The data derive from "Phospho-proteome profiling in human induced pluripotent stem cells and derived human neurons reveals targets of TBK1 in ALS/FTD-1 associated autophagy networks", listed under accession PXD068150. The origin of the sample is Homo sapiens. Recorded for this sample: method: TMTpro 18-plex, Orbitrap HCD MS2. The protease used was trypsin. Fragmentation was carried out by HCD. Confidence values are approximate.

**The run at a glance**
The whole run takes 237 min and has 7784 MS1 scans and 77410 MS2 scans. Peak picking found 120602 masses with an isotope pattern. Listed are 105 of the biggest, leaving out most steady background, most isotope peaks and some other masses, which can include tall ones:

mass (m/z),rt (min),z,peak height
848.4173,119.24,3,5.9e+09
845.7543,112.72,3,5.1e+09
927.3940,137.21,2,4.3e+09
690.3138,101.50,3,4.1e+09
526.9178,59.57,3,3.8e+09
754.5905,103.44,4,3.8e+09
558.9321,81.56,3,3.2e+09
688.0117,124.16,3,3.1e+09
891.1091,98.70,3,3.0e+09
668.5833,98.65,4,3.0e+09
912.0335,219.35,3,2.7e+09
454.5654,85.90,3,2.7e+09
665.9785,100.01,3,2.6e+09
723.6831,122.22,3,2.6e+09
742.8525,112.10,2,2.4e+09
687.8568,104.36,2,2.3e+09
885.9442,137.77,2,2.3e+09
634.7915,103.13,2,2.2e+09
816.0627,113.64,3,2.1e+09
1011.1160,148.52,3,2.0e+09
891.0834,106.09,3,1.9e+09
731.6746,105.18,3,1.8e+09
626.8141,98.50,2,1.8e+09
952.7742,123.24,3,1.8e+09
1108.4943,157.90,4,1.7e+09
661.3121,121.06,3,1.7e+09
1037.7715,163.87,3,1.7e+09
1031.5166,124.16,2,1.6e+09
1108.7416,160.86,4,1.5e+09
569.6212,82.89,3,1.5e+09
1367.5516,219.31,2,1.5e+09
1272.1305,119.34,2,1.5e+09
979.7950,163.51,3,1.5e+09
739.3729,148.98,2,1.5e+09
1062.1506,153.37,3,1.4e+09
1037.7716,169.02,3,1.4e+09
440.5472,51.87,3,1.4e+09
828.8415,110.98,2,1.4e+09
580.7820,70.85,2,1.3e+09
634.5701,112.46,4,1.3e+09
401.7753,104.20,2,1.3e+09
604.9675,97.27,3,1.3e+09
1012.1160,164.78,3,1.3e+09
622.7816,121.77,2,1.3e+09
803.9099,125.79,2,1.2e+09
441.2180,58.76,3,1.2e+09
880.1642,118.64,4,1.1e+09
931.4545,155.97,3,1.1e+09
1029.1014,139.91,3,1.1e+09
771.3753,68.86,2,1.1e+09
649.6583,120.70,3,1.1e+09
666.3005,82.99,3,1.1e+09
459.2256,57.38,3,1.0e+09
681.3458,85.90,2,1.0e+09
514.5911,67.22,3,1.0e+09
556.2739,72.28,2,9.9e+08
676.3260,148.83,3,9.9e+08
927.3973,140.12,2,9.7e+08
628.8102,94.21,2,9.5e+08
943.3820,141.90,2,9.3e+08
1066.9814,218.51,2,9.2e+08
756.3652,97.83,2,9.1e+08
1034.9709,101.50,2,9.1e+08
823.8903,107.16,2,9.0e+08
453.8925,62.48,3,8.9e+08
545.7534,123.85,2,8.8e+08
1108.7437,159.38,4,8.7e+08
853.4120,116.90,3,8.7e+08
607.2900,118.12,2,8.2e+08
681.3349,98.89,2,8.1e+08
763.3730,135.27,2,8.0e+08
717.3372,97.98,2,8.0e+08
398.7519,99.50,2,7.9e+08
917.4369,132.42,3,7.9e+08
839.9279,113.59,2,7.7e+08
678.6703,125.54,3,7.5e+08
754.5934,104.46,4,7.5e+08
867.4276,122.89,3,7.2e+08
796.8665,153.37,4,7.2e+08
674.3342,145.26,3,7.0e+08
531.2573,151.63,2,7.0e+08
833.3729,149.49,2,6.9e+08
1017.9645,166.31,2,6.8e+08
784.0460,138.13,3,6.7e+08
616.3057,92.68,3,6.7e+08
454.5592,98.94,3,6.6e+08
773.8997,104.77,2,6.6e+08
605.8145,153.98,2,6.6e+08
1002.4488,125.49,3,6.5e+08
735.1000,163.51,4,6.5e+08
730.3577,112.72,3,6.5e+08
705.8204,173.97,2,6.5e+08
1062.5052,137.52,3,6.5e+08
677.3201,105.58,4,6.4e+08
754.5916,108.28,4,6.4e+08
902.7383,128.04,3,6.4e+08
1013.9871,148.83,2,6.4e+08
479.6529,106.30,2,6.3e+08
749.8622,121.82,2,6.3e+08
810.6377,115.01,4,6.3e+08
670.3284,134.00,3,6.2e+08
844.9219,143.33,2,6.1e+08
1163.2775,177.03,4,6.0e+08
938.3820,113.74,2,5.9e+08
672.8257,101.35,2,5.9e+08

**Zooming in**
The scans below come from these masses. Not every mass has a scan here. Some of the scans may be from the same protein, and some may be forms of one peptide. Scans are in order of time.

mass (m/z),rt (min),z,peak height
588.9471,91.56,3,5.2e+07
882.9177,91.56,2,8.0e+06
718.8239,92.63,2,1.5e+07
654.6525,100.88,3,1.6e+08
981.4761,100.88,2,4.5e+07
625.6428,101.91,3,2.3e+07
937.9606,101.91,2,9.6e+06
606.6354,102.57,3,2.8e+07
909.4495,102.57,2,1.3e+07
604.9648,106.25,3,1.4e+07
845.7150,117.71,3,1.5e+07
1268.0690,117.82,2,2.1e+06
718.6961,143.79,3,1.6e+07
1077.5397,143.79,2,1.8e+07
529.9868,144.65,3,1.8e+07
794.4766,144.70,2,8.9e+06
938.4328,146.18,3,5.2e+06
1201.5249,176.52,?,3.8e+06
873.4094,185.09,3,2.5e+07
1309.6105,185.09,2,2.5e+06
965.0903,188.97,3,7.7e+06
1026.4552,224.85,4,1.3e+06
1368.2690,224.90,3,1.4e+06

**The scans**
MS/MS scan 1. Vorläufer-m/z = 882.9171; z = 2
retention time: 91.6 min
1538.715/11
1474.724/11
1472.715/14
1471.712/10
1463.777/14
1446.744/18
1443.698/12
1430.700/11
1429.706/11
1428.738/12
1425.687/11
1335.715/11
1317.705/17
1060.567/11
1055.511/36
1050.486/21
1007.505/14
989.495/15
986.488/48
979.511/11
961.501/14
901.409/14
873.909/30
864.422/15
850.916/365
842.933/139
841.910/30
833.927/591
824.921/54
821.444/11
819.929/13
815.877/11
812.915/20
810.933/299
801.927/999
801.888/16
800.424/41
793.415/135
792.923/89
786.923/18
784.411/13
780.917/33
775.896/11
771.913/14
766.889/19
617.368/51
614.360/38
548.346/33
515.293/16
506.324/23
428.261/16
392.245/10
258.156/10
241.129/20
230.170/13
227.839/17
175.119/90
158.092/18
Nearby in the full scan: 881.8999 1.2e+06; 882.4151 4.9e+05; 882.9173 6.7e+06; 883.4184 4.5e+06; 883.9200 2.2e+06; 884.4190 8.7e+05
Likeliest peptide: [TMTpro]-SRS[Phospho]GEGEVSGLM[Oxidation]R
Probability correct: 0.98
Fragment ions:
175.119  y1+
864.422  y8+
1050.486  y10+
392.245  b1+
548.346  b2+
901.409  b5+
158.092  y1-NH3+
258.156  y2-CH4SO+
428.261  y4-CH4SO+
515.293  y5-CH4SO+
614.360  y6-CH4SO+
800.424  y8-CH4SO+
986.488  y10-CH4SO+
617.368  b3-H3PO4+
989.495  b7-H3PO4+
833.927  precursor-H3PO4++
850.916  precursor-CH4SO++
873.909  precursor-H2O++

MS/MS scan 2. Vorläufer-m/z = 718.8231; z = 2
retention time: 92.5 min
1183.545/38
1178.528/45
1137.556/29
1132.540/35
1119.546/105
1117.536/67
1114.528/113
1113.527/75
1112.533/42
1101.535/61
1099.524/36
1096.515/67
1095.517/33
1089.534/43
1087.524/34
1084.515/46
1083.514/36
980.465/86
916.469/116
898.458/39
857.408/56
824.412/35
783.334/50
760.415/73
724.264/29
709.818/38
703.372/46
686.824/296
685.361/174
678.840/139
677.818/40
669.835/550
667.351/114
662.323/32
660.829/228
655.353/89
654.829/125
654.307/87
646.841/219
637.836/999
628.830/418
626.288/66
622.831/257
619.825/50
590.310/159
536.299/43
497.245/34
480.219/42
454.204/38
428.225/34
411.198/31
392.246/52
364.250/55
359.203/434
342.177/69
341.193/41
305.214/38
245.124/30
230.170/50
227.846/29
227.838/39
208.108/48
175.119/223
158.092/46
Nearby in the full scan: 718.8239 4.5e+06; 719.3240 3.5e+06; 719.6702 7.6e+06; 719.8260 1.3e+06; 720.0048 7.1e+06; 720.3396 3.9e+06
Likeliest peptide: [TMTpro]-SM[Oxidation]DLGSS[Phospho]PSR
Probability correct: 0.95
Fragment ions:
175.119  y1+
359.203  y3+
783.334  y7+
392.246  b1+
654.307  b3+
824.412  b5+
158.092  y1-NH3+
245.124  y2-NH3+
341.193  y3-H2O+
342.177  y3-NH3+
428.225  y4-H3PO4+
685.361  y7-H3PO4+
590.310  b3-CH4SO+
760.415  b5-CH4SO+
980.465  b7-H3PO4+
364.250  a1+
669.835  precursor-H3PO4++
686.824  precursor-CH4SO++
709.818  precursor-H2O++
305.214  whole tag

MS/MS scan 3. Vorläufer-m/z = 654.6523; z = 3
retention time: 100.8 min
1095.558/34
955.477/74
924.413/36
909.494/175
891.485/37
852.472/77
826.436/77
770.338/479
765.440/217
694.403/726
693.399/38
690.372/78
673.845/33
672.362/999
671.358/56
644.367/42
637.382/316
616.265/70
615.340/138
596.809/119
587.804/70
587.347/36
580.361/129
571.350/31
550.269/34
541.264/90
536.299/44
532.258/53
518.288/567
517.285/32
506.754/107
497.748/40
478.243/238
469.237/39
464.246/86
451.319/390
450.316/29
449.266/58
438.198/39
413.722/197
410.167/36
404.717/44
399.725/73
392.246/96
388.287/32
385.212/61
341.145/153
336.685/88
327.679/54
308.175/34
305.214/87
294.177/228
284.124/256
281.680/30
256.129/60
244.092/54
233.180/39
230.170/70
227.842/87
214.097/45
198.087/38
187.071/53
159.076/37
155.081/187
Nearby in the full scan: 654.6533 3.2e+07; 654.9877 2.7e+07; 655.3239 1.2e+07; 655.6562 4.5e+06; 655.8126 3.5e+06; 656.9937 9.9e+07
Likeliest peptide: [TMTpro]-SGS[Phospho]PGPGEGSAGGEK[TMTpro]
Probability correct: 0.99
Fragment ions:
451.319  y1+
580.361  y2+
637.382  y3+
694.403  y4+
765.440  y5+
852.472  y6+
909.494  y7+
1095.558  y9+
596.809  y10++
673.845  y12++
392.246  b1+
449.266  b2+
616.265  b3+
770.338  b5+
924.413  b7+
281.680  y2-H2O++
891.485  y7-H2O+
587.804  y10-H2O++
518.288  b3-H3PO4+
615.340  b4-H3PO4+
672.362  b5-H3PO4+
826.436  b7-H3PO4+
955.477  b8-H3PO4+
155.081  int PG
159.076  int SA
187.071  int GE
244.092  int GEG
284.124  int PGE
341.145  int GPGE
438.198  int PGPGE
305.214  whole tag

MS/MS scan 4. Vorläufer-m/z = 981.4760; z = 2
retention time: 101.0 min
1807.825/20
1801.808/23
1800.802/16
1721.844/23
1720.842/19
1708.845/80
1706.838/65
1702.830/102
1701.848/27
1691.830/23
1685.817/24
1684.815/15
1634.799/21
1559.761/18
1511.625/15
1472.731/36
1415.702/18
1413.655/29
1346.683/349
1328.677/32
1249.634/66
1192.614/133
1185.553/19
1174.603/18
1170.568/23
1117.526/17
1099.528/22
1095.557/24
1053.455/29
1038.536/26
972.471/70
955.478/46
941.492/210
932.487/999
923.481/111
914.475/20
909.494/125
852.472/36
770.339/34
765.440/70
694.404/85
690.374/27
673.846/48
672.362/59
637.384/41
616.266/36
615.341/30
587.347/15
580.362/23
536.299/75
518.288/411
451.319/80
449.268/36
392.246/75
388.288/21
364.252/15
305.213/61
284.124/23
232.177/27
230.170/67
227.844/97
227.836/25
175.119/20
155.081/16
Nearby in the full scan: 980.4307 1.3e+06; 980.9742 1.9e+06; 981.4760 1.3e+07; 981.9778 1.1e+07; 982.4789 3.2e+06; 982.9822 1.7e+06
Same neutral mass as scan 3, at another charge and at about the same time. Recurring here: scan 3's y2+, y3+, y4+, y5+, y6+, y7+, y9+ and y12++.
Likeliest peptide: [TMTpro]-SGS[Phospho]PGPGEGSAGGEK[TMTpro]
Probability correct: 0.99
Fragment ions:
451.319  y1+
580.362  y2+
637.384  y3+
694.404  y4+
765.440  y5+
852.472  y6+
909.494  y7+
1038.536  y8+
1095.557  y9+
1192.614  y10+
1249.634  y11+
1346.683  y12+
673.846  y12++
392.246  b1+
449.268  b2+
616.266  b3+
770.339  b5+
1053.455  b8+
1511.625  b14+
1174.603  y10-H2O+
1328.677  y12-H2O+
1415.702  y13-H3PO4+
1472.731  y14-H3PO4+
518.288  b3-H3PO4+
615.341  b4-H3PO4+
672.362  b5-H3PO4+
955.478  b8-H3PO4+
1099.528  b10-H3PO4+
1170.568  b11-H3PO4+
1413.655  b14-H3PO4+
364.252  a1+
932.487  precursor-H3PO4++
972.471  precursor-H2O++
155.081  int PG
284.124  int PGE
305.213  whole tag

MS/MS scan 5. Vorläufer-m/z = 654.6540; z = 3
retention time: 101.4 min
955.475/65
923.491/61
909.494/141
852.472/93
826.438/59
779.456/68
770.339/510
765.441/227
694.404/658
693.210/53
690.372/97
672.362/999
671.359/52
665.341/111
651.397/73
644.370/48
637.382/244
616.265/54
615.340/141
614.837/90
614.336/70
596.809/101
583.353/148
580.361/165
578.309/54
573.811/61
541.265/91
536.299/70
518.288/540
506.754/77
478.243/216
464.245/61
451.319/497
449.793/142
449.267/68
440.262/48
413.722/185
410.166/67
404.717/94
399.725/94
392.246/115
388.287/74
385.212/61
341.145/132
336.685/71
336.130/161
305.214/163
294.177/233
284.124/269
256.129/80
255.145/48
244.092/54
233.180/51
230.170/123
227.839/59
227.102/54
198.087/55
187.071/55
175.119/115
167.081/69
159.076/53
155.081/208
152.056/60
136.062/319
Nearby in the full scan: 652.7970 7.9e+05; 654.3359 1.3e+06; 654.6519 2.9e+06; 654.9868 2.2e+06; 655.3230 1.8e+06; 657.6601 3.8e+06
The same neutral mass as scan 4, at another charge and at about the same time. Recurring here: that scan's b5+, y1+, y2+, y3+, y4+, y5+, y6+ and y7+.
Likeliest peptide: [TMTpro]-SGS[Phospho]PGPGEGSAGGEK[TMTpro]
Probability correct: 0.99
Fragment ions:
451.319  y1+
580.361  y2+
637.382  y3+
694.404  y4+
765.441  y5+
852.472  y6+
909.494  y7+
596.809  y10++
392.246  b1+
449.267  b2+
616.265  b3+
770.339  b5+
518.288  b3-H3PO4+
615.340  b4-H3PO4+
672.362  b5-H3PO4+
826.438  b7-H3PO4+
955.475  b8-H3PO4+
155.081  int PG
159.076  int SA
187.071  int GE
244.092  int GEG
284.124  int PGE
341.145  int GPGE
305.214  whole tag

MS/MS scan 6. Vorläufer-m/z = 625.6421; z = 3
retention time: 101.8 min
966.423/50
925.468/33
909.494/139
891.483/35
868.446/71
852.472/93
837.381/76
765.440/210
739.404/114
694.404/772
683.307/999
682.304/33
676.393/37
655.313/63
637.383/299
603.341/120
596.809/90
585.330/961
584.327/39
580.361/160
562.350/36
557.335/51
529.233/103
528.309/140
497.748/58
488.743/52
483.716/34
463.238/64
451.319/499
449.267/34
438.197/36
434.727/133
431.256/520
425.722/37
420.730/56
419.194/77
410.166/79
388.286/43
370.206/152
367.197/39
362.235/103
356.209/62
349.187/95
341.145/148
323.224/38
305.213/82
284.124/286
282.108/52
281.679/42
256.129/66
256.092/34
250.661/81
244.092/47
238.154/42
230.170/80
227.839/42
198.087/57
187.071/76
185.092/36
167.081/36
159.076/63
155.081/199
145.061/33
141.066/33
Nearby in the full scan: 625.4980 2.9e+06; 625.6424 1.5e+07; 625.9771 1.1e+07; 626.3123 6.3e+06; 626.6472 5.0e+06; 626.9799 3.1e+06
Compared with scan 3, the neutral mass is about 87.03 Da lighter. The peaks in common include scan 3's y1+, y2+, y3+, y4+, y5+, y6+, y7+ and y10++. Shifted by that mass: scan 3's b2+ to 362.235 (b1+ here), b3+ to 529.233 (b2+ here), b5+ to 683.307 (b4+ here), b7+ to 837.381 (b6+ here).
Likeliest peptide: [TMTpro]-GS[Phospho]PGPGEGSAGGEK[TMTpro]
Probability correct: 0.99
Fragment ions:
451.319  y1+
580.361  y2+
637.383  y3+
694.404  y4+
765.440  y5+
852.472  y6+
909.494  y7+
596.809  y10++
362.235  b1+
529.233  b2+
683.307  b4+
837.381  b6+
966.423  b7+
562.350  y2-H2O+
281.679  y2-H2O++
676.393  y4-H2O+
891.483  y7-H2O+
431.256  b2-H3PO4+
528.309  b3-H3PO4+
585.330  b4-H3PO4+
739.404  b6-H3PO4+
868.446  b7-H3PO4+
925.468  b8-H3PO4+
655.313  a4+
141.066  int SA-H2O
145.061  int GS
155.081  int PG
159.076  int SA
187.071  int GE
244.092  int GEG
284.124  int PGE
341.145  int GPGE
438.197  int PGPGE
305.213  whole tag

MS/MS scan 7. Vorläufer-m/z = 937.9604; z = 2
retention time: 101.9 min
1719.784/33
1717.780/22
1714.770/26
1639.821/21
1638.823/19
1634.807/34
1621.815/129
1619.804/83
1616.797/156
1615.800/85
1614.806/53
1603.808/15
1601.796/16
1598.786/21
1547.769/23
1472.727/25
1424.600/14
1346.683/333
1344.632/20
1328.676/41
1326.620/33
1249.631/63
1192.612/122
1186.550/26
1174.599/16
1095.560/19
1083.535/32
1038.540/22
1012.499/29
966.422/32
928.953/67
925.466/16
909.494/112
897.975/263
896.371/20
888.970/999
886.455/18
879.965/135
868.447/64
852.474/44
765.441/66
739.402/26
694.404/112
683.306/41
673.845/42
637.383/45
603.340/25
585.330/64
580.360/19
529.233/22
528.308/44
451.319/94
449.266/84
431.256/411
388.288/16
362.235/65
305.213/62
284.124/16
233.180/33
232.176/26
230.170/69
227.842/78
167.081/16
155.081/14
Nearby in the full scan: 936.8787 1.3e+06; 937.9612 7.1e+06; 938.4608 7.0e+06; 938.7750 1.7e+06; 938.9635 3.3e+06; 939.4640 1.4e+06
Same neutral mass as scan 6, at another charge and at about the same time. Recurring here: scan 6's b7+, y1+, y2+, y3+, y4+, y5+, y6+ and y7+.
Likeliest peptide: [TMTpro]-GS[Phospho]PGPGEGSAGGEK[TMTpro]
Probability correct: 0.99
Fragment ions:
451.319  y1+
580.360  y2+
637.383  y3+
694.404  y4+
765.441  y5+
852.474  y6+
909.494  y7+
1038.540  y8+
1095.560  y9+
1192.612  y10+
1249.631  y11+
1346.683  y12+
673.845  y12++
362.235  b1+
529.233  b2+
683.306  b4+
966.422  b7+
1424.600  b13+
1174.599  y10-H2O+
1328.676  y12-H2O+
431.256  b2-H3PO4+
528.308  b3-H3PO4+
585.330  b4-H3PO4+
739.402  b6-H3PO4+
868.447  b7-H3PO4+
925.466  b8-H3PO4+
1012.499  b9-H3PO4+
1083.535  b10-H3PO4+
1326.620  b13-H3PO4+
888.970  precursor-H3PO4++
928.953  precursor-H2O++
155.081  int PG
284.124  int PGE
305.213  whole tag

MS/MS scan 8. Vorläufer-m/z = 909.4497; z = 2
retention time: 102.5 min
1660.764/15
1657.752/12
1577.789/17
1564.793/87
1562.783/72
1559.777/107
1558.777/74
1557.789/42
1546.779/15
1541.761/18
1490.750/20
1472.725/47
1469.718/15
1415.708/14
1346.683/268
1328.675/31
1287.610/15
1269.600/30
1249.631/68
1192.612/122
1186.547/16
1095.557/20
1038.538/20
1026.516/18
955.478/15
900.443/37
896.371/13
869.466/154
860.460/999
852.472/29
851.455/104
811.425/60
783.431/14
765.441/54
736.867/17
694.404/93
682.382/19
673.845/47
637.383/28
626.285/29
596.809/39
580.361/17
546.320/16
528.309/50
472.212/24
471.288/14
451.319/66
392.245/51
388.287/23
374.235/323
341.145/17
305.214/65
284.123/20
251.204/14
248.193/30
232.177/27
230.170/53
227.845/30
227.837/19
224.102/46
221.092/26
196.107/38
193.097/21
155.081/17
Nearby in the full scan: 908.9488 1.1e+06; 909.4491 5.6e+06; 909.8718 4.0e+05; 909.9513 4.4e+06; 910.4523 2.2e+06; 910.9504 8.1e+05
Against scan 6, the neutral mass is about 57.02 Da lighter. Shared peaks include that scan's y1+, y2+, y3+, y4+, y5+, y6+ and y10++. Shifted by that mass: scan 6's b2+ to 472.212 (b1+ here), b4+ to 626.285 (b3+ here).
Likeliest peptide: [TMTpro]-S[Phospho]PGPGEGSAGGEK[TMTpro]
Probability correct: 0.99
Fragment ions:
451.319  y1+
580.361  y2+
637.383  y3+
694.404  y4+
765.441  y5+
852.472  y6+
1038.538  y8+
1095.557  y9+
1192.612  y10+
596.809  y10++
1249.631  y11+
1346.683  y12+
673.845  y12++
472.212  b1+
626.285  b3+
1328.675  y12-H2O+
471.288  b2-H3PO4+
528.309  b3-H3PO4+
682.382  b5-H3PO4+
811.425  b6-H3PO4+
955.478  b8-H3PO4+
1026.516  b9-H3PO4+
1269.600  b12-H3PO4+
860.460  precursor-H3PO4++
900.443  precursor-H2O++
155.081  int PG
284.123  int PGE
341.145  int GPGE
305.214  whole tag

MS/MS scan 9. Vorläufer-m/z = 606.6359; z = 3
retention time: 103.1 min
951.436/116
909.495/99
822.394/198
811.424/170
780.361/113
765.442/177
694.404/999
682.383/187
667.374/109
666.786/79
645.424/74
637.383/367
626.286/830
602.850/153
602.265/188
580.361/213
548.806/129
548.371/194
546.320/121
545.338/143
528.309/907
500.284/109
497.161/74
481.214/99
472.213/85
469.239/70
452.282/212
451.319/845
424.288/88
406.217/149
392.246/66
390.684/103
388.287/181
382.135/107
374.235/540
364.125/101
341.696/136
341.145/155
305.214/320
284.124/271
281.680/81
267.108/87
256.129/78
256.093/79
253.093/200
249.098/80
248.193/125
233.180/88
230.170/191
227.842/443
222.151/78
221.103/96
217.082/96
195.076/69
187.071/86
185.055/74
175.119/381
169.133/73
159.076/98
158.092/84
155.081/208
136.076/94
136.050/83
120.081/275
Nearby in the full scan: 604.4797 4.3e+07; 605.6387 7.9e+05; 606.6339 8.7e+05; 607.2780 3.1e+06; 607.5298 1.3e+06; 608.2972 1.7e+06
Same neutral mass as scan 8, in a different charge state. Recurring here: scan 8's b1+, b3+, y1+, y2+, y3+, y4+ and y5+.
Likeliest peptide: [TMTpro]-S[Phospho]PGPGEGSAGGEK[TMTpro]
Probability correct: 0.99
Fragment ions:
451.319  y1+
580.361  y2+
637.383  y3+
694.404  y4+
765.442  y5+
909.495  y7+
472.213  b1+
626.286  b3+
780.361  b5+
281.680  y2-H2O++
528.309  b3-H3PO4+
682.383  b5-H3PO4+
811.424  b6-H3PO4+
155.081  int PG
159.076  int SA
187.071  int GE
284.124  int PGE
341.145  int GPGE
305.214  whole tag

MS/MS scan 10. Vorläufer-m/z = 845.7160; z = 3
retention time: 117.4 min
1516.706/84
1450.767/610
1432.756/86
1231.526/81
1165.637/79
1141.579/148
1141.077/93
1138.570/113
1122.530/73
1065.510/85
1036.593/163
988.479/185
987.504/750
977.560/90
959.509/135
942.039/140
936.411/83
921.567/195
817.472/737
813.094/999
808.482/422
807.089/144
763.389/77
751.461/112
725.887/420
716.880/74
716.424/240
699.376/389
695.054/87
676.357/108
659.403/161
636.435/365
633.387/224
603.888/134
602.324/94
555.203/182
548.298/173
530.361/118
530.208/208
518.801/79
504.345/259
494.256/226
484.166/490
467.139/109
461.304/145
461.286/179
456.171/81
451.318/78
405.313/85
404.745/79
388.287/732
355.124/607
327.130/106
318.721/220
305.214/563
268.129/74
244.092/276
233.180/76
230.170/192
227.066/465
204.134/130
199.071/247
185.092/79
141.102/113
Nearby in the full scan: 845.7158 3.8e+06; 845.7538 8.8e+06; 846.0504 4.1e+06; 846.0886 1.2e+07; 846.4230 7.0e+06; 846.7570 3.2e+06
Likeliest peptide: [TMTpro]-GADAGSSGGTGPTEGYS[Phospho]PPAASTR
Probability correct: 0.85
Fragment ions:
602.324  y6+
699.376  y7+
548.298  b3+
676.357  b5+
763.389  b6+
1065.510  b10+
1122.530  b11+
988.479  y10-H3PO4+
305.214  whole tag

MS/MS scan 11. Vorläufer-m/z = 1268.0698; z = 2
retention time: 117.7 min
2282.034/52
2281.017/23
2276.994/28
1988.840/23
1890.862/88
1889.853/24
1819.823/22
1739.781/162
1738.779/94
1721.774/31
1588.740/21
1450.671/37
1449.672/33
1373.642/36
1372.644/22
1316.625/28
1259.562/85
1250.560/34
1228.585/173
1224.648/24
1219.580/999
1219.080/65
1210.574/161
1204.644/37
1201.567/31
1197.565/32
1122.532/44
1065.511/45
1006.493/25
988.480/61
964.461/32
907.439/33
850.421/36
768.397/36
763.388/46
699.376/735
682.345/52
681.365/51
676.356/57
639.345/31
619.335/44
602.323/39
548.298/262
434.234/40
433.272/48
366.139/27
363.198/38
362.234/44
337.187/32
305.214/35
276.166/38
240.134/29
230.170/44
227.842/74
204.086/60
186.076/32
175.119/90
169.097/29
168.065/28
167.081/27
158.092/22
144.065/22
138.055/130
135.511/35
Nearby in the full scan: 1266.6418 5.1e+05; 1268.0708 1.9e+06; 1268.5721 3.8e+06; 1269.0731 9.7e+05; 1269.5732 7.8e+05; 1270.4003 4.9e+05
Same neutral mass as scan 10, at another charge and at about the same time. The peaks in common include scan 10's b3+, b5+, b6+, b10+, b11+, y6+ and y7+.
Likeliest peptide: [TMTpro]-GADAGSSGGTGPTEGYS[Phospho]PPAASTR
Probability correct: 0.99
Fragment ions:
175.119  y1+
276.166  y2+
363.198  y3+
434.234  y4+
602.323  y6+
699.376  y7+
362.234  b1+
433.272  b2+
548.298  b3+
619.335  b4+
676.356  b5+
763.388  b6+
850.421  b7+
907.439  b8+
964.461  b9+
1065.511  b10+
1122.532  b11+
1219.580  b12+
1449.672  b14+
158.092  y1-NH3+
681.365  y7-H2O+
682.345  y7-NH3+
768.397  y8-H3PO4+
988.480  y10-H3PO4+
1372.644  y14-H3PO4+
1889.853  y21-H3PO4+
1201.567  b12-H2O+
1738.779  b17-H3PO4+
1219.080  precursor-H3PO4++
1259.562  precursor-NH3++
169.097  int PA
240.134  int PAA
337.187  int PPAA
305.214  whole tag
1373.642  y14-H3PO4+ iso1
1450.671  b14+ iso1
1739.781  b17-H3PO4+ iso1

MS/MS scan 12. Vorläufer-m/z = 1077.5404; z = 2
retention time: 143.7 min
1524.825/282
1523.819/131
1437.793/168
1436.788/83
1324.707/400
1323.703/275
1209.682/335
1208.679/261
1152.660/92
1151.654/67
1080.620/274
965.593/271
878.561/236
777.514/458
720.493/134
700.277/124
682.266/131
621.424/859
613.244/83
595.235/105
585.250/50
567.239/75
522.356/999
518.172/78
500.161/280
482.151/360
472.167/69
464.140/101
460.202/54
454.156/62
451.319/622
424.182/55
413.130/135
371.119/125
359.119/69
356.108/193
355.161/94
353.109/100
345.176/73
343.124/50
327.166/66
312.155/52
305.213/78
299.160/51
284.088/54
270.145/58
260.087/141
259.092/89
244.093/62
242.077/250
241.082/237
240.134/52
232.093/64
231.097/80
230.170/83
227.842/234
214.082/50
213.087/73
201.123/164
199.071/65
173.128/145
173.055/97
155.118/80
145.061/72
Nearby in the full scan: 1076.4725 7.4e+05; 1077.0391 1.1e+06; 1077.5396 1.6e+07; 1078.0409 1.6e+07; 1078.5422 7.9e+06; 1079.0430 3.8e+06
Likeliest peptide: EEDGSLSLDGADSTGVVAK[TMTpro]
Probability correct: 0.99
Fragment ions:
451.319  y1+
522.356  y2+
621.424  y3+
720.493  y4+
777.514  y5+
878.561  y6+
965.593  y7+
1080.620  y8+
1151.654  y9+
1208.679  y10+
1323.703  y11+
1436.788  y12+
1523.819  y13+
259.092  b2+
518.172  b5+
241.082  b2-H2O+
356.108  b3-H2O+
413.130  b4-H2O+
500.161  b5-H2O+
613.244  b6-H2O+
700.277  b7-H2O+
231.097  a2+
145.061  int GS
173.055  int DG
173.128  int SL-CO
201.123  int SL
242.077  int DGS-H2O
244.093  int DGA
260.087  int DGS
345.176  int GSLS
359.119  int DGAD
305.213  whole tag
1152.660  y9+ iso1
1209.682  y10+ iso1
1324.707  y11+ iso1

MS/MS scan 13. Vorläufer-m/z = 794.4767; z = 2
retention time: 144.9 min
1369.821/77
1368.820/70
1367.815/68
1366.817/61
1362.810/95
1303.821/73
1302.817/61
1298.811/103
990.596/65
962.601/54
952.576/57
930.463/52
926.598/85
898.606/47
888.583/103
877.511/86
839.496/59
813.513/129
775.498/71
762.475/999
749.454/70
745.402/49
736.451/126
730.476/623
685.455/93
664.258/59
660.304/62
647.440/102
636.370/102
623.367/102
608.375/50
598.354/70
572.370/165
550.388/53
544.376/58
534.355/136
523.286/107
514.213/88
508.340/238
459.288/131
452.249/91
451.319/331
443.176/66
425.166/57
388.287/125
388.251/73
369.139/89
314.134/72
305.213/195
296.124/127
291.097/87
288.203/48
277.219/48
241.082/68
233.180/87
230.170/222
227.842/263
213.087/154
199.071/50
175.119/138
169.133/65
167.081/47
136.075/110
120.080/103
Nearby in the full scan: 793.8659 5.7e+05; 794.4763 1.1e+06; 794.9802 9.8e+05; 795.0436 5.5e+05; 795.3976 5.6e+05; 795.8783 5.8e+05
Likeliest peptide: [TMTpro]-M[Oxidation]AILQIM[Oxidation]K[TMTpro]
Probability correct: 0.90
Fragment ions:
451.319  y1+
598.354  y2+
839.496  y4+
952.576  y5+
452.249  b1+
523.286  b2+
636.370  b3+
749.454  b4+
877.511  b5+
990.596  b6+
534.355  y2-CH4SO+
647.440  y3-CH4SO+
775.498  y4-CH4SO+
888.583  y5-CH4SO+
459.288  b2-CH4SO+
572.370  b3-CH4SO+
685.455  b4-CH4SO+
813.513  b5-CH4SO+
926.598  b6-CH4SO+
608.375  a3+
962.601  a6+
762.475  precursor-CH4SO++
305.213  whole tag

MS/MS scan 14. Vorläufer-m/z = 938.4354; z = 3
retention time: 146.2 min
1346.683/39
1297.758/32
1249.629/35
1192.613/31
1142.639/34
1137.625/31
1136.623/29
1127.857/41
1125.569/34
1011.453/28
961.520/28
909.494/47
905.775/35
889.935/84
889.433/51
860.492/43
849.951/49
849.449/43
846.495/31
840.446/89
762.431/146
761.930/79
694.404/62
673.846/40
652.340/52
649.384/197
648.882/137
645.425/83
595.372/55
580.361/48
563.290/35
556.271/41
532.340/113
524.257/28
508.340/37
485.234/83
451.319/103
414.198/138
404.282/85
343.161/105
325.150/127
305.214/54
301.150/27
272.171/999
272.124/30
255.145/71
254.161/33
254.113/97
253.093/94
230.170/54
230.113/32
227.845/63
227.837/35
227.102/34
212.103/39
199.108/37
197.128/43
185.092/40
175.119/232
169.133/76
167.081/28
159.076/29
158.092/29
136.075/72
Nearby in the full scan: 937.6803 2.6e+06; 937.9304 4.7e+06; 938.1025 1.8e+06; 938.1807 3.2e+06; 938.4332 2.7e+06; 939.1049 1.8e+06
Against scan 5, this peptide measures about 851.34 Da heavier. The peaks in common include that scan's y1+, y2+, y4+ and y7+.
Likeliest peptide: [Acetyl]-AASAAAASAAAASAASGS[Phospho]PGPGEGSAGGEK[TMTpro]
Probability correct: 0.55
Competing matches: [Acetyl]-AASAAAASAAAASAAS[Phospho]GSPGPGEGSAGGEK[TMTpro] - 0.15; [Acetyl]-AASAAAASAAAAS[Phospho]AASGSPGPGEGSAGGEK[TMTpro] - 0.15
Same sequence; the site is what is uncertain.
Fragment ions for the leading candidate:
451.319  y1+
580.361  y2+
694.404  y4+
909.494  y7+
1192.613  y10+
1249.629  y11+
1346.683  y12+
673.846  y12++
185.092  b2+
272.124  b3+
343.161  b4+
414.198  b5+
485.234  b6+
556.271  b7+
167.081  b2-H2O+
254.113  b3-H2O+
325.150  b4-H2O+
905.775  precursor-H3PO4+++
212.103  int GPG
230.113  int ASA
301.150  int ASAA
305.214  whole tag

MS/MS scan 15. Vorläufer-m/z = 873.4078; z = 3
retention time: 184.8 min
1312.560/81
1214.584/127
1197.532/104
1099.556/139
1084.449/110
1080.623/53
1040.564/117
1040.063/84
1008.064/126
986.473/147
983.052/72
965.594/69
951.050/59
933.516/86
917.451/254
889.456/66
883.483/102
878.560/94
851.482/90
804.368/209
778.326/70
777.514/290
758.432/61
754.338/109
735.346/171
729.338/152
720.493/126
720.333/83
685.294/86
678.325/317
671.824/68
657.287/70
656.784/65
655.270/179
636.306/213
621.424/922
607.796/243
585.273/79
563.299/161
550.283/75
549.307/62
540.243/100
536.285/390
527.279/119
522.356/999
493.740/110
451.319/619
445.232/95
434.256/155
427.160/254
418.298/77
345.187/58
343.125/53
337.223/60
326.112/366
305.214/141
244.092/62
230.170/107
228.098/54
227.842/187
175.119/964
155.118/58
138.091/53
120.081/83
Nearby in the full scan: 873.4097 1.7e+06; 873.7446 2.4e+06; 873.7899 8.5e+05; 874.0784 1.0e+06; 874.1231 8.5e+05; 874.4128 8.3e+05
Relative to scan 12, the neutral mass is about 464.14 Da heavier. The peaks in common include scan 12's y1+, y2+, y3+, y4+, y5+, y6+, y7+ and y8+.
Likeliest peptide: [TMTpro]-EEDGS[Phospho]LS[Phospho]LDGADSTGVVAK[TMTpro]
Probability correct: 0.99
Fragment ions:
451.319  y1+
522.356  y2+
621.424  y3+
720.493  y4+
777.514  y5+
878.560  y6+
965.594  y7+
1080.623  y8+
434.256  b1+
563.299  b2+
678.325  b3+
735.346  b4+
804.368  b5-H3PO4+
917.451  b6-H3PO4+
1084.449  b7-H3PO4+
1197.532  b8-H3PO4+
1312.560  b9-H3PO4+
244.092  int DGA
305.214  whole tag

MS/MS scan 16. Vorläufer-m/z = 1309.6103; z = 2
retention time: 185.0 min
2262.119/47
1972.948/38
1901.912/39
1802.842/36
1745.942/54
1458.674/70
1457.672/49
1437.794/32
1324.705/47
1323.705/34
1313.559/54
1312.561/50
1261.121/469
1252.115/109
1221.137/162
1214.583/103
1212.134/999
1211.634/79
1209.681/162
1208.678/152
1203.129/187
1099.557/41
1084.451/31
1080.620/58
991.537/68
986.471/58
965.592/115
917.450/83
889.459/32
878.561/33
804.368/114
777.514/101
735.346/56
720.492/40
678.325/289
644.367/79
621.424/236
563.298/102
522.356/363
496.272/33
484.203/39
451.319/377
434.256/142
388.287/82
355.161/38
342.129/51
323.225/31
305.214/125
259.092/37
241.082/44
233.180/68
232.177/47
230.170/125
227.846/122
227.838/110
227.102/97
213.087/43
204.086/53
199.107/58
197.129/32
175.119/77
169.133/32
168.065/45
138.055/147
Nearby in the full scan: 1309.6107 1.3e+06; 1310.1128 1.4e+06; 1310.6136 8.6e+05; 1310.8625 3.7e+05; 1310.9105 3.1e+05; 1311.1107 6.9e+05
The same neutral mass as scan 15, in a different charge state and at about the same time. The peaks in common include that scan's y1+, y2+, y3+, y4+, y5+, y6+, y7+ and y8+.
Likeliest peptide: [TMTpro]-EEDGS[Phospho]LS[Phospho]LDGADSTGVVAK[TMTpro]
Probability correct: 0.99
Fragment ions:
451.319  y1+
522.356  y2+
621.424  y3+
720.492  y4+
777.514  y5+
878.561  y6+
965.592  y7+
1080.620  y8+
1208.678  y10+
1323.705  y11+
434.256  b1+
563.298  b2+
678.325  b3+
735.346  b4+
804.368  b5-H3PO4+
917.450  b6-H3PO4+
1084.451  b7-H3PO4+
1312.561  b9-H3PO4+
305.214  whole tag
1209.681  y10+ iso1
1313.559  b9-H3PO4+ iso1
1324.705  y11+ iso1

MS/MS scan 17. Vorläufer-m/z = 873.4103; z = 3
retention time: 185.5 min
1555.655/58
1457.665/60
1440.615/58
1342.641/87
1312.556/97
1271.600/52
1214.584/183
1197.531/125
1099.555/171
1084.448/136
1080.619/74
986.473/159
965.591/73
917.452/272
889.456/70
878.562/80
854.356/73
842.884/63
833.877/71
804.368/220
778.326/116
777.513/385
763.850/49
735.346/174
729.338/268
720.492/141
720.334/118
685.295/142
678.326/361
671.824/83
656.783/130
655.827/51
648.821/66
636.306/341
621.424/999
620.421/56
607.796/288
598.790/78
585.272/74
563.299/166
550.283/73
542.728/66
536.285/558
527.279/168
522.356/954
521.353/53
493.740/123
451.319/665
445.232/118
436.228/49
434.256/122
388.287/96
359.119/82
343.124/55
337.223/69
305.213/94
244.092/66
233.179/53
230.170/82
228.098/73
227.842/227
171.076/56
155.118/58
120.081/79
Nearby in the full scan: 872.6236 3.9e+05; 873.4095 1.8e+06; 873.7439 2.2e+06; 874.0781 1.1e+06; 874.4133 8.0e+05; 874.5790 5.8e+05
Same neutral mass as scan 16, at another charge. The peaks in common include scan 16's y1+, y2+, y3+, y4+, y5+, y6+, y7+ and y8+.
Likeliest peptide: [TMTpro]-EEDGS[Phospho]LS[Phospho]LDGADSTGVVAK[TMTpro]
Probability correct: 0.99
Fragment ions:
451.319  y1+
522.356  y2+
621.424  y3+
720.492  y4+
777.513  y5+
878.562  y6+
965.591  y7+
1080.619  y8+
434.256  b1+
563.299  b2+
678.326  b3+
735.346  b4+
804.368  b5-H3PO4+
917.452  b6-H3PO4+
1084.448  b7-H3PO4+
1197.531  b8-H3PO4+
1312.556  b9-H3PO4+
1440.615  b11-H3PO4+
1555.655  b12-H3PO4+
244.092  int DGA
359.119  int DGAD
305.213  whole tag

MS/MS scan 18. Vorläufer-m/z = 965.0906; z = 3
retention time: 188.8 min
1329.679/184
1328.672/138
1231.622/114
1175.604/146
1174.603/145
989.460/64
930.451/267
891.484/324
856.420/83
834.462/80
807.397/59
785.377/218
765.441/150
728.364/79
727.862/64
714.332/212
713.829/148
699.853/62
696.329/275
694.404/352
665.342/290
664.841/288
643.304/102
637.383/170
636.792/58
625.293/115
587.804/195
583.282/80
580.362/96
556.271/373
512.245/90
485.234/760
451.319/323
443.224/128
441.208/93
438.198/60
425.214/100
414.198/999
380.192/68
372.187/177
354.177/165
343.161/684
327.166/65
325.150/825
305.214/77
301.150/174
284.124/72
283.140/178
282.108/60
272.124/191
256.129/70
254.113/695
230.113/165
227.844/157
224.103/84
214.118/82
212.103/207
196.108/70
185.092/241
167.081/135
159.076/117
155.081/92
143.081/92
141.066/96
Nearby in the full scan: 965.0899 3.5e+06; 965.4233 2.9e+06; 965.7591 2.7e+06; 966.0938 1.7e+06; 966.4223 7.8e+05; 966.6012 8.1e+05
Relative to scan 5, the neutral mass is about 931.31 Da heavier. Shared peaks include scan 5's y1+, y2+, y3+, y4+ and y5+.
Likeliest peptide: [Acetyl]-AASAAAASAAAASAASGS[Phospho]PGPGEGS[Phospho]AGGEK[TMTpro]
Probability correct: 0.50
Competing matches: [Acetyl]-AASAAAASAAAAS[Phospho]AASGSPGPGEGS[Phospho]AGGEK[TMTpro] - 0.25; [Acetyl]-AASAAAASAAAASAAS[Phospho]GSPGPGEGS[Phospho]AGGEK[TMTpro] - 0.20
Same sequence; the site is what is uncertain.
Fragment ions for the leading candidate:
451.319  y1+
580.362  y2+
637.383  y3+
694.404  y4+
765.441  y5+
989.460  y7+
636.792  y10++
713.829  y12++
185.092  b2+
272.124  b3+
343.161  b4+
414.198  b5+
485.234  b6+
556.271  b7+
643.304  b8+
785.377  b10+
856.420  b11+
834.462  y6-H3PO4+
891.484  y7-H3PO4+
1174.603  y10-H3PO4+
587.804  y10-H3PO4++
1231.622  y11-H3PO4+
1328.672  y12-H3PO4+
664.841  y12-H3PO4++
167.081  b2-H2O+
254.113  b3-H2O+
325.150  b4-H2O+
625.293  b8-H2O+
696.329  b9-H2O+
141.066  int AS-H2O
143.081  int AA
155.081  int PG
159.076  int AS
212.103  int GPG
214.118  int AAA
230.113  int ASA
284.124  int PGE
301.150  int ASAA
438.198  int PGPGE
305.214  whole tag
665.342  y12-H3PO4++ iso1
714.332  y12++ iso1
1175.604  y10-H3PO4+ iso1
1329.679  y12-H3PO4+ iso1

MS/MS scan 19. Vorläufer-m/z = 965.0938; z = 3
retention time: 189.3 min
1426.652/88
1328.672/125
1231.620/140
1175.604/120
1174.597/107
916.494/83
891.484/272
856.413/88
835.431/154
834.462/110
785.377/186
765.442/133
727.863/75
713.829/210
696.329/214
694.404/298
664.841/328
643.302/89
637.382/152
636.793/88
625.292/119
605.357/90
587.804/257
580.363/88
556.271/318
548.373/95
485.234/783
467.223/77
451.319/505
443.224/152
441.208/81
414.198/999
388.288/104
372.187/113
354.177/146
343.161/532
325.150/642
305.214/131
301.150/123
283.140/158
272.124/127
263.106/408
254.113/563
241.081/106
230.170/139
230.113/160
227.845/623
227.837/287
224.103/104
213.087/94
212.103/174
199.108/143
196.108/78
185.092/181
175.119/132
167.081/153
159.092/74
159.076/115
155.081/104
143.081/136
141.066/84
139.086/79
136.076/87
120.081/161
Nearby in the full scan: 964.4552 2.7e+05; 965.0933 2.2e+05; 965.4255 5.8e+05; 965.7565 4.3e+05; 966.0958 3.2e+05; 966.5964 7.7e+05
Likeliest peptide: [Acetyl]-AASAAAASAAAASAASGS[Phospho]PGPGEGS[Phospho]AGGEK[TMTpro]
Probability correct: 0.45
Competing matches: [Acetyl]-AASAAAASAAAAS[Phospho]AASGSPGPGEGS[Phospho]AGGEK[TMTpro] - 0.30; [Acetyl]-AASAAAASAAAASAAS[Phospho]GSPGPGEGS[Phospho]AGGEK[TMTpro] - 0.20
Same sequence; the site is what is uncertain.
Fragment ions for the leading candidate:
451.319  y1+
580.363  y2+
637.382  y3+
694.404  y4+
765.442  y5+
636.793  y10++
1426.652  y12+
713.829  y12++
185.092  b2+
272.124  b3+
343.161  b4+
414.198  b5+
485.234  b6+
556.271  b7+
643.302  b8+
785.377  b10+
856.413  b11+
834.462  y6-H3PO4+
891.484  y7-H3PO4+
1174.597  y10-H3PO4+
587.804  y10-H3PO4++
1231.620  y11-H3PO4+
1328.672  y12-H3PO4+
664.841  y12-H3PO4++
167.081  b2-H2O+
254.113  b3-H2O+
325.150  b4-H2O+
467.223  b6-H2O+
625.292  b8-H2O+
696.329  b9-H2O+
141.066  int AS-H2O
143.081  int AA
155.081  int PG
159.076  int AS
212.103  int GPG
230.113  int ASA
301.150  int ASAA
305.214  whole tag
1175.604  y10-H3PO4+ iso1

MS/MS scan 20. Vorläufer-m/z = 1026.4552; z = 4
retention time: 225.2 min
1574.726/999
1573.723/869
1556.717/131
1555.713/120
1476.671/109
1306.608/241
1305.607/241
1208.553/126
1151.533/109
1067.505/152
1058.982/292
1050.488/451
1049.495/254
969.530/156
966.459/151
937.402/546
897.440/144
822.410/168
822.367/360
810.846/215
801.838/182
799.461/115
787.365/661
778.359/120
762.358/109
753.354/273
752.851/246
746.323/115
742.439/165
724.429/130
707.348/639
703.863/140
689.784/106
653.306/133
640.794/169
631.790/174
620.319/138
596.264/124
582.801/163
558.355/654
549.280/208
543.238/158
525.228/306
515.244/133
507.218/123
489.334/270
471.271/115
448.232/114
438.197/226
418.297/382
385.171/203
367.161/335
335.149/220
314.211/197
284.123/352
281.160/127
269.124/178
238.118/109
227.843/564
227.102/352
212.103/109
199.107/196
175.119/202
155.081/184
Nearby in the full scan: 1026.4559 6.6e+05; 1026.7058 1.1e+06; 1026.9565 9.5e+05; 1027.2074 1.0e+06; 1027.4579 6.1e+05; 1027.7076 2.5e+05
Likeliest peptide: [TMTpro]-LAS[Phospho]PSGS[Phospho]TS[Phospho]SGLEVVAPEGTSAPGGGPGTLDDSATIC[Carbamidomethyl]R
Probability correct: 0.45
Competing matches: [TMTpro]-LAS[Phospho]PSGS[Phospho]TSS[Phospho]GLEVVAPEGTSAPGGGPGTLDDSATIC[Carbamidomethyl]R - 0.40
Same sequence; the site is what is uncertain.
Fragment ions for the leading candidate:
175.119  y1+
335.149  y2+
448.232  y3+
549.280  y4+
620.319  y5+
707.348  y6+
937.402  y8+
1050.488  y9+
1151.533  y10+
1208.553  y11+
1305.607  y12+
653.306  y12++
1476.671  y15+
1573.723  y16+
787.365  y16++
418.297  b1+
489.334  b2+
897.440  b6+
596.264  y11-NH3++
1555.713  y16-H2O+
778.359  y16-H2O++
558.355  b3-H3PO4+
742.439  b5-H3PO4+
822.410  b5-H2O+
799.461  b6-H3PO4+
966.459  b7-H3PO4+
1067.505  b8-H3PO4+
155.081  int PG
199.107  int PE-CO
212.103  int PGG
227.102  int PE
269.124  int PGGG
284.123  int PEG
385.171  int PEGT
543.238  int PEGTSA
1306.608  y12+ iso1
1556.717  y16-H2O+ iso1
1574.726  y16+ iso1

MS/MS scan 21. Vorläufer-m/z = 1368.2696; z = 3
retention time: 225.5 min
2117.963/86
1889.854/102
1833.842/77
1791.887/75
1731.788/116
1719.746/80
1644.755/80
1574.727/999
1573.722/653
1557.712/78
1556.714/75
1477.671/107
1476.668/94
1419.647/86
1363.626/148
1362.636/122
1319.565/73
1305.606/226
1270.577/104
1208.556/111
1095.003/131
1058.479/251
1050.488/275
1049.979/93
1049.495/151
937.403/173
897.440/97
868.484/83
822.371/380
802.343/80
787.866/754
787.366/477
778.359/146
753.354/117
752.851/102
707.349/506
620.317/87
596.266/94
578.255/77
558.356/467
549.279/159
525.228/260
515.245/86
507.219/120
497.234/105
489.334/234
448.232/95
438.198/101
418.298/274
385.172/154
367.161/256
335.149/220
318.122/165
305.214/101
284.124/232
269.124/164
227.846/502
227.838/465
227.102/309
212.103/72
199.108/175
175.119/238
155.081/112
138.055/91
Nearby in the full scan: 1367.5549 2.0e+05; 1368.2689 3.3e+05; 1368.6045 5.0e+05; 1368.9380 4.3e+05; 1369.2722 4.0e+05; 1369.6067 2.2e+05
Likeliest peptide: [TMTpro]-LAS[Phospho]PSGS[Phospho]TSS[Phospho]GLEVVAPEGTSAPGGGPGTLDDSATIC[Carbamidomethyl]R
Probability correct: 0.35
Competing matches: [TMTpro]-LAS[Phospho]PSGS[Phospho]TS[Phospho]SGLEVVAPEGTSAPGGGPGTLDDSATIC[Carbamidomethyl]R - 0.25; [TMTpro]-LAS[Phospho]PSGS[Phospho]T[Phospho]SSGLEVVAPEGTSAPGGGPGTLDDSATIC[Carbamidomethyl]R - 0.15; [TMTpro]-LAS[Phospho]PSGST[Phospho]SS[Phospho]GLEVVAPEGTSAPGGGPGTLDDSATIC[Carbamidomethyl]R - 0.10
Same sequence; the site is what is uncertain.
Fragment ions for the leading candidate:
175.119  y1+
335.149  y2+
448.232  y3+
549.279  y4+
620.317  y5+
707.349  y6+
822.371  y7+
937.403  y8+
1050.488  y9+
1208.556  y11+
1305.606  y12+
1362.636  y13+
1419.647  y14+
1476.668  y15+
1573.722  y16+
787.366  y16++
1644.755  y17+
1731.788  y18+
1889.854  y20+
1058.479  y22++
418.298  b1+
489.334  b2+
897.440  b6+
318.122  y2-NH3+
596.266  y11-NH3++
778.359  y16-H2O++
558.356  b3-H3PO4+
1719.746  b14-H3PO4+
155.081  int PG
199.108  int PE-CO
212.103  int PGG
227.102  int PE
269.124  int PGGG
284.124  int PEG
385.172  int PEGT
305.214  whole tag
787.866  y16++ iso1
1477.671  y15+ iso1
1574.727  y16+ iso1

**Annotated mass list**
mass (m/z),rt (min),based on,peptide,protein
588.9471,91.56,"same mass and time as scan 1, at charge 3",[TMTpro]-SRS[Phospho]GEGEVSGLM[Oxidation]R,TRIM28
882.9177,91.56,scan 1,[TMTpro]-SRS[Phospho]GEGEVSGLM[Oxidation]R,TRIM28
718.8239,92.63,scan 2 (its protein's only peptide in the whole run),[TMTpro]-SM[Oxidation]DLGSS[Phospho]PSR,PARD3 (rests on one peptide)
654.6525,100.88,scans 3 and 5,[TMTpro]-SGS[Phospho]PGPGEGSAGGEK[TMTpro],TRIM28
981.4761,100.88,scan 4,[TMTpro]-SGS[Phospho]PGPGEGSAGGEK[TMTpro],TRIM28
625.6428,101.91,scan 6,[TMTpro]-GS[Phospho]PGPGEGSAGGEK[TMTpro],TRIM28
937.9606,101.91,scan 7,[TMTpro]-GS[Phospho]PGPGEGSAGGEK[TMTpro],TRIM28
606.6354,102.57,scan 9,[TMTpro]-S[Phospho]PGPGEGSAGGEK[TMTpro],TRIM28
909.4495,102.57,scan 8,[TMTpro]-S[Phospho]PGPGEGSAGGEK[TMTpro],TRIM28
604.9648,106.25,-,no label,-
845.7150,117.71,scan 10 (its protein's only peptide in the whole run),[TMTpro]-GADAGSSGGTGPTEGYS[Phospho]PPAASTR,VCF1 (rests on one peptide)
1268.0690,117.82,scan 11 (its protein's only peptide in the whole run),[TMTpro]-GADAGSSGGTGPTEGYS[Phospho]PPAASTR,VCF1 (rests on one peptide)
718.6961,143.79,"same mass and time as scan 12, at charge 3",EEDGSLSLDGADSTGVVAK[TMTpro],TRIM28
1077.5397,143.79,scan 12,EEDGSLSLDGADSTGVVAK[TMTpro],TRIM28
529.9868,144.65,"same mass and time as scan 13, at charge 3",[TMTpro]-M[Oxidation]AILQIM[Oxidation]K[TMTpro],TRIM28
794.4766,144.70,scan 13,[TMTpro]-M[Oxidation]AILQIM[Oxidation]K[TMTpro],TRIM28
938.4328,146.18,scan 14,[Acetyl]-AASAAAASAAAASAASGS[Phospho]PGPGEGSAGGEK[TMTpro] (site uncertain),TRIM28
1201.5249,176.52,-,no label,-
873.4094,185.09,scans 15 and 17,[TMTpro]-EEDGS[Phospho]LS[Phospho]LDGADSTGVVAK[TMTpro],TRIM28
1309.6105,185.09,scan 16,[TMTpro]-EEDGS[Phospho]LS[Phospho]LDGADSTGVVAK[TMTpro],TRIM28
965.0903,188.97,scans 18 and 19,[Acetyl]-AASAAAASAAAASAASGS[Phospho]PGPGEGS[Phospho]AGGEK[TMTpro] (site uncertain),TRIM28
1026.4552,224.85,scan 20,[TMTpro]-LAS[Phospho]PSGS[Phospho]TS[Phospho]SGLEVVAPEGTSAPGGGPGTLDDSATIC[Carbamidomethyl]R (site uncertain),TRIM28
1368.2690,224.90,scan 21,[TMTpro]-LAS[Phospho]PSGS[Phospho]TSS[Phospho]GLEVVAPEGTSAPGGGPGTLDDSATIC[Carbamidomethyl]R (site uncertain),TRIM28

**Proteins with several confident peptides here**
- Scans 1, 3, 4, 5, 6, 7, 8, 9, 12, 13, 14, 15, 16, 17, 18, 19, 20 and 21: 8 peptides of Transcription intermediary factor 1-beta (TRIM28, Q13263). These scans cover residues 2-31, 297-304, 471-483, 592-629 and 677-695 of its 835 residues.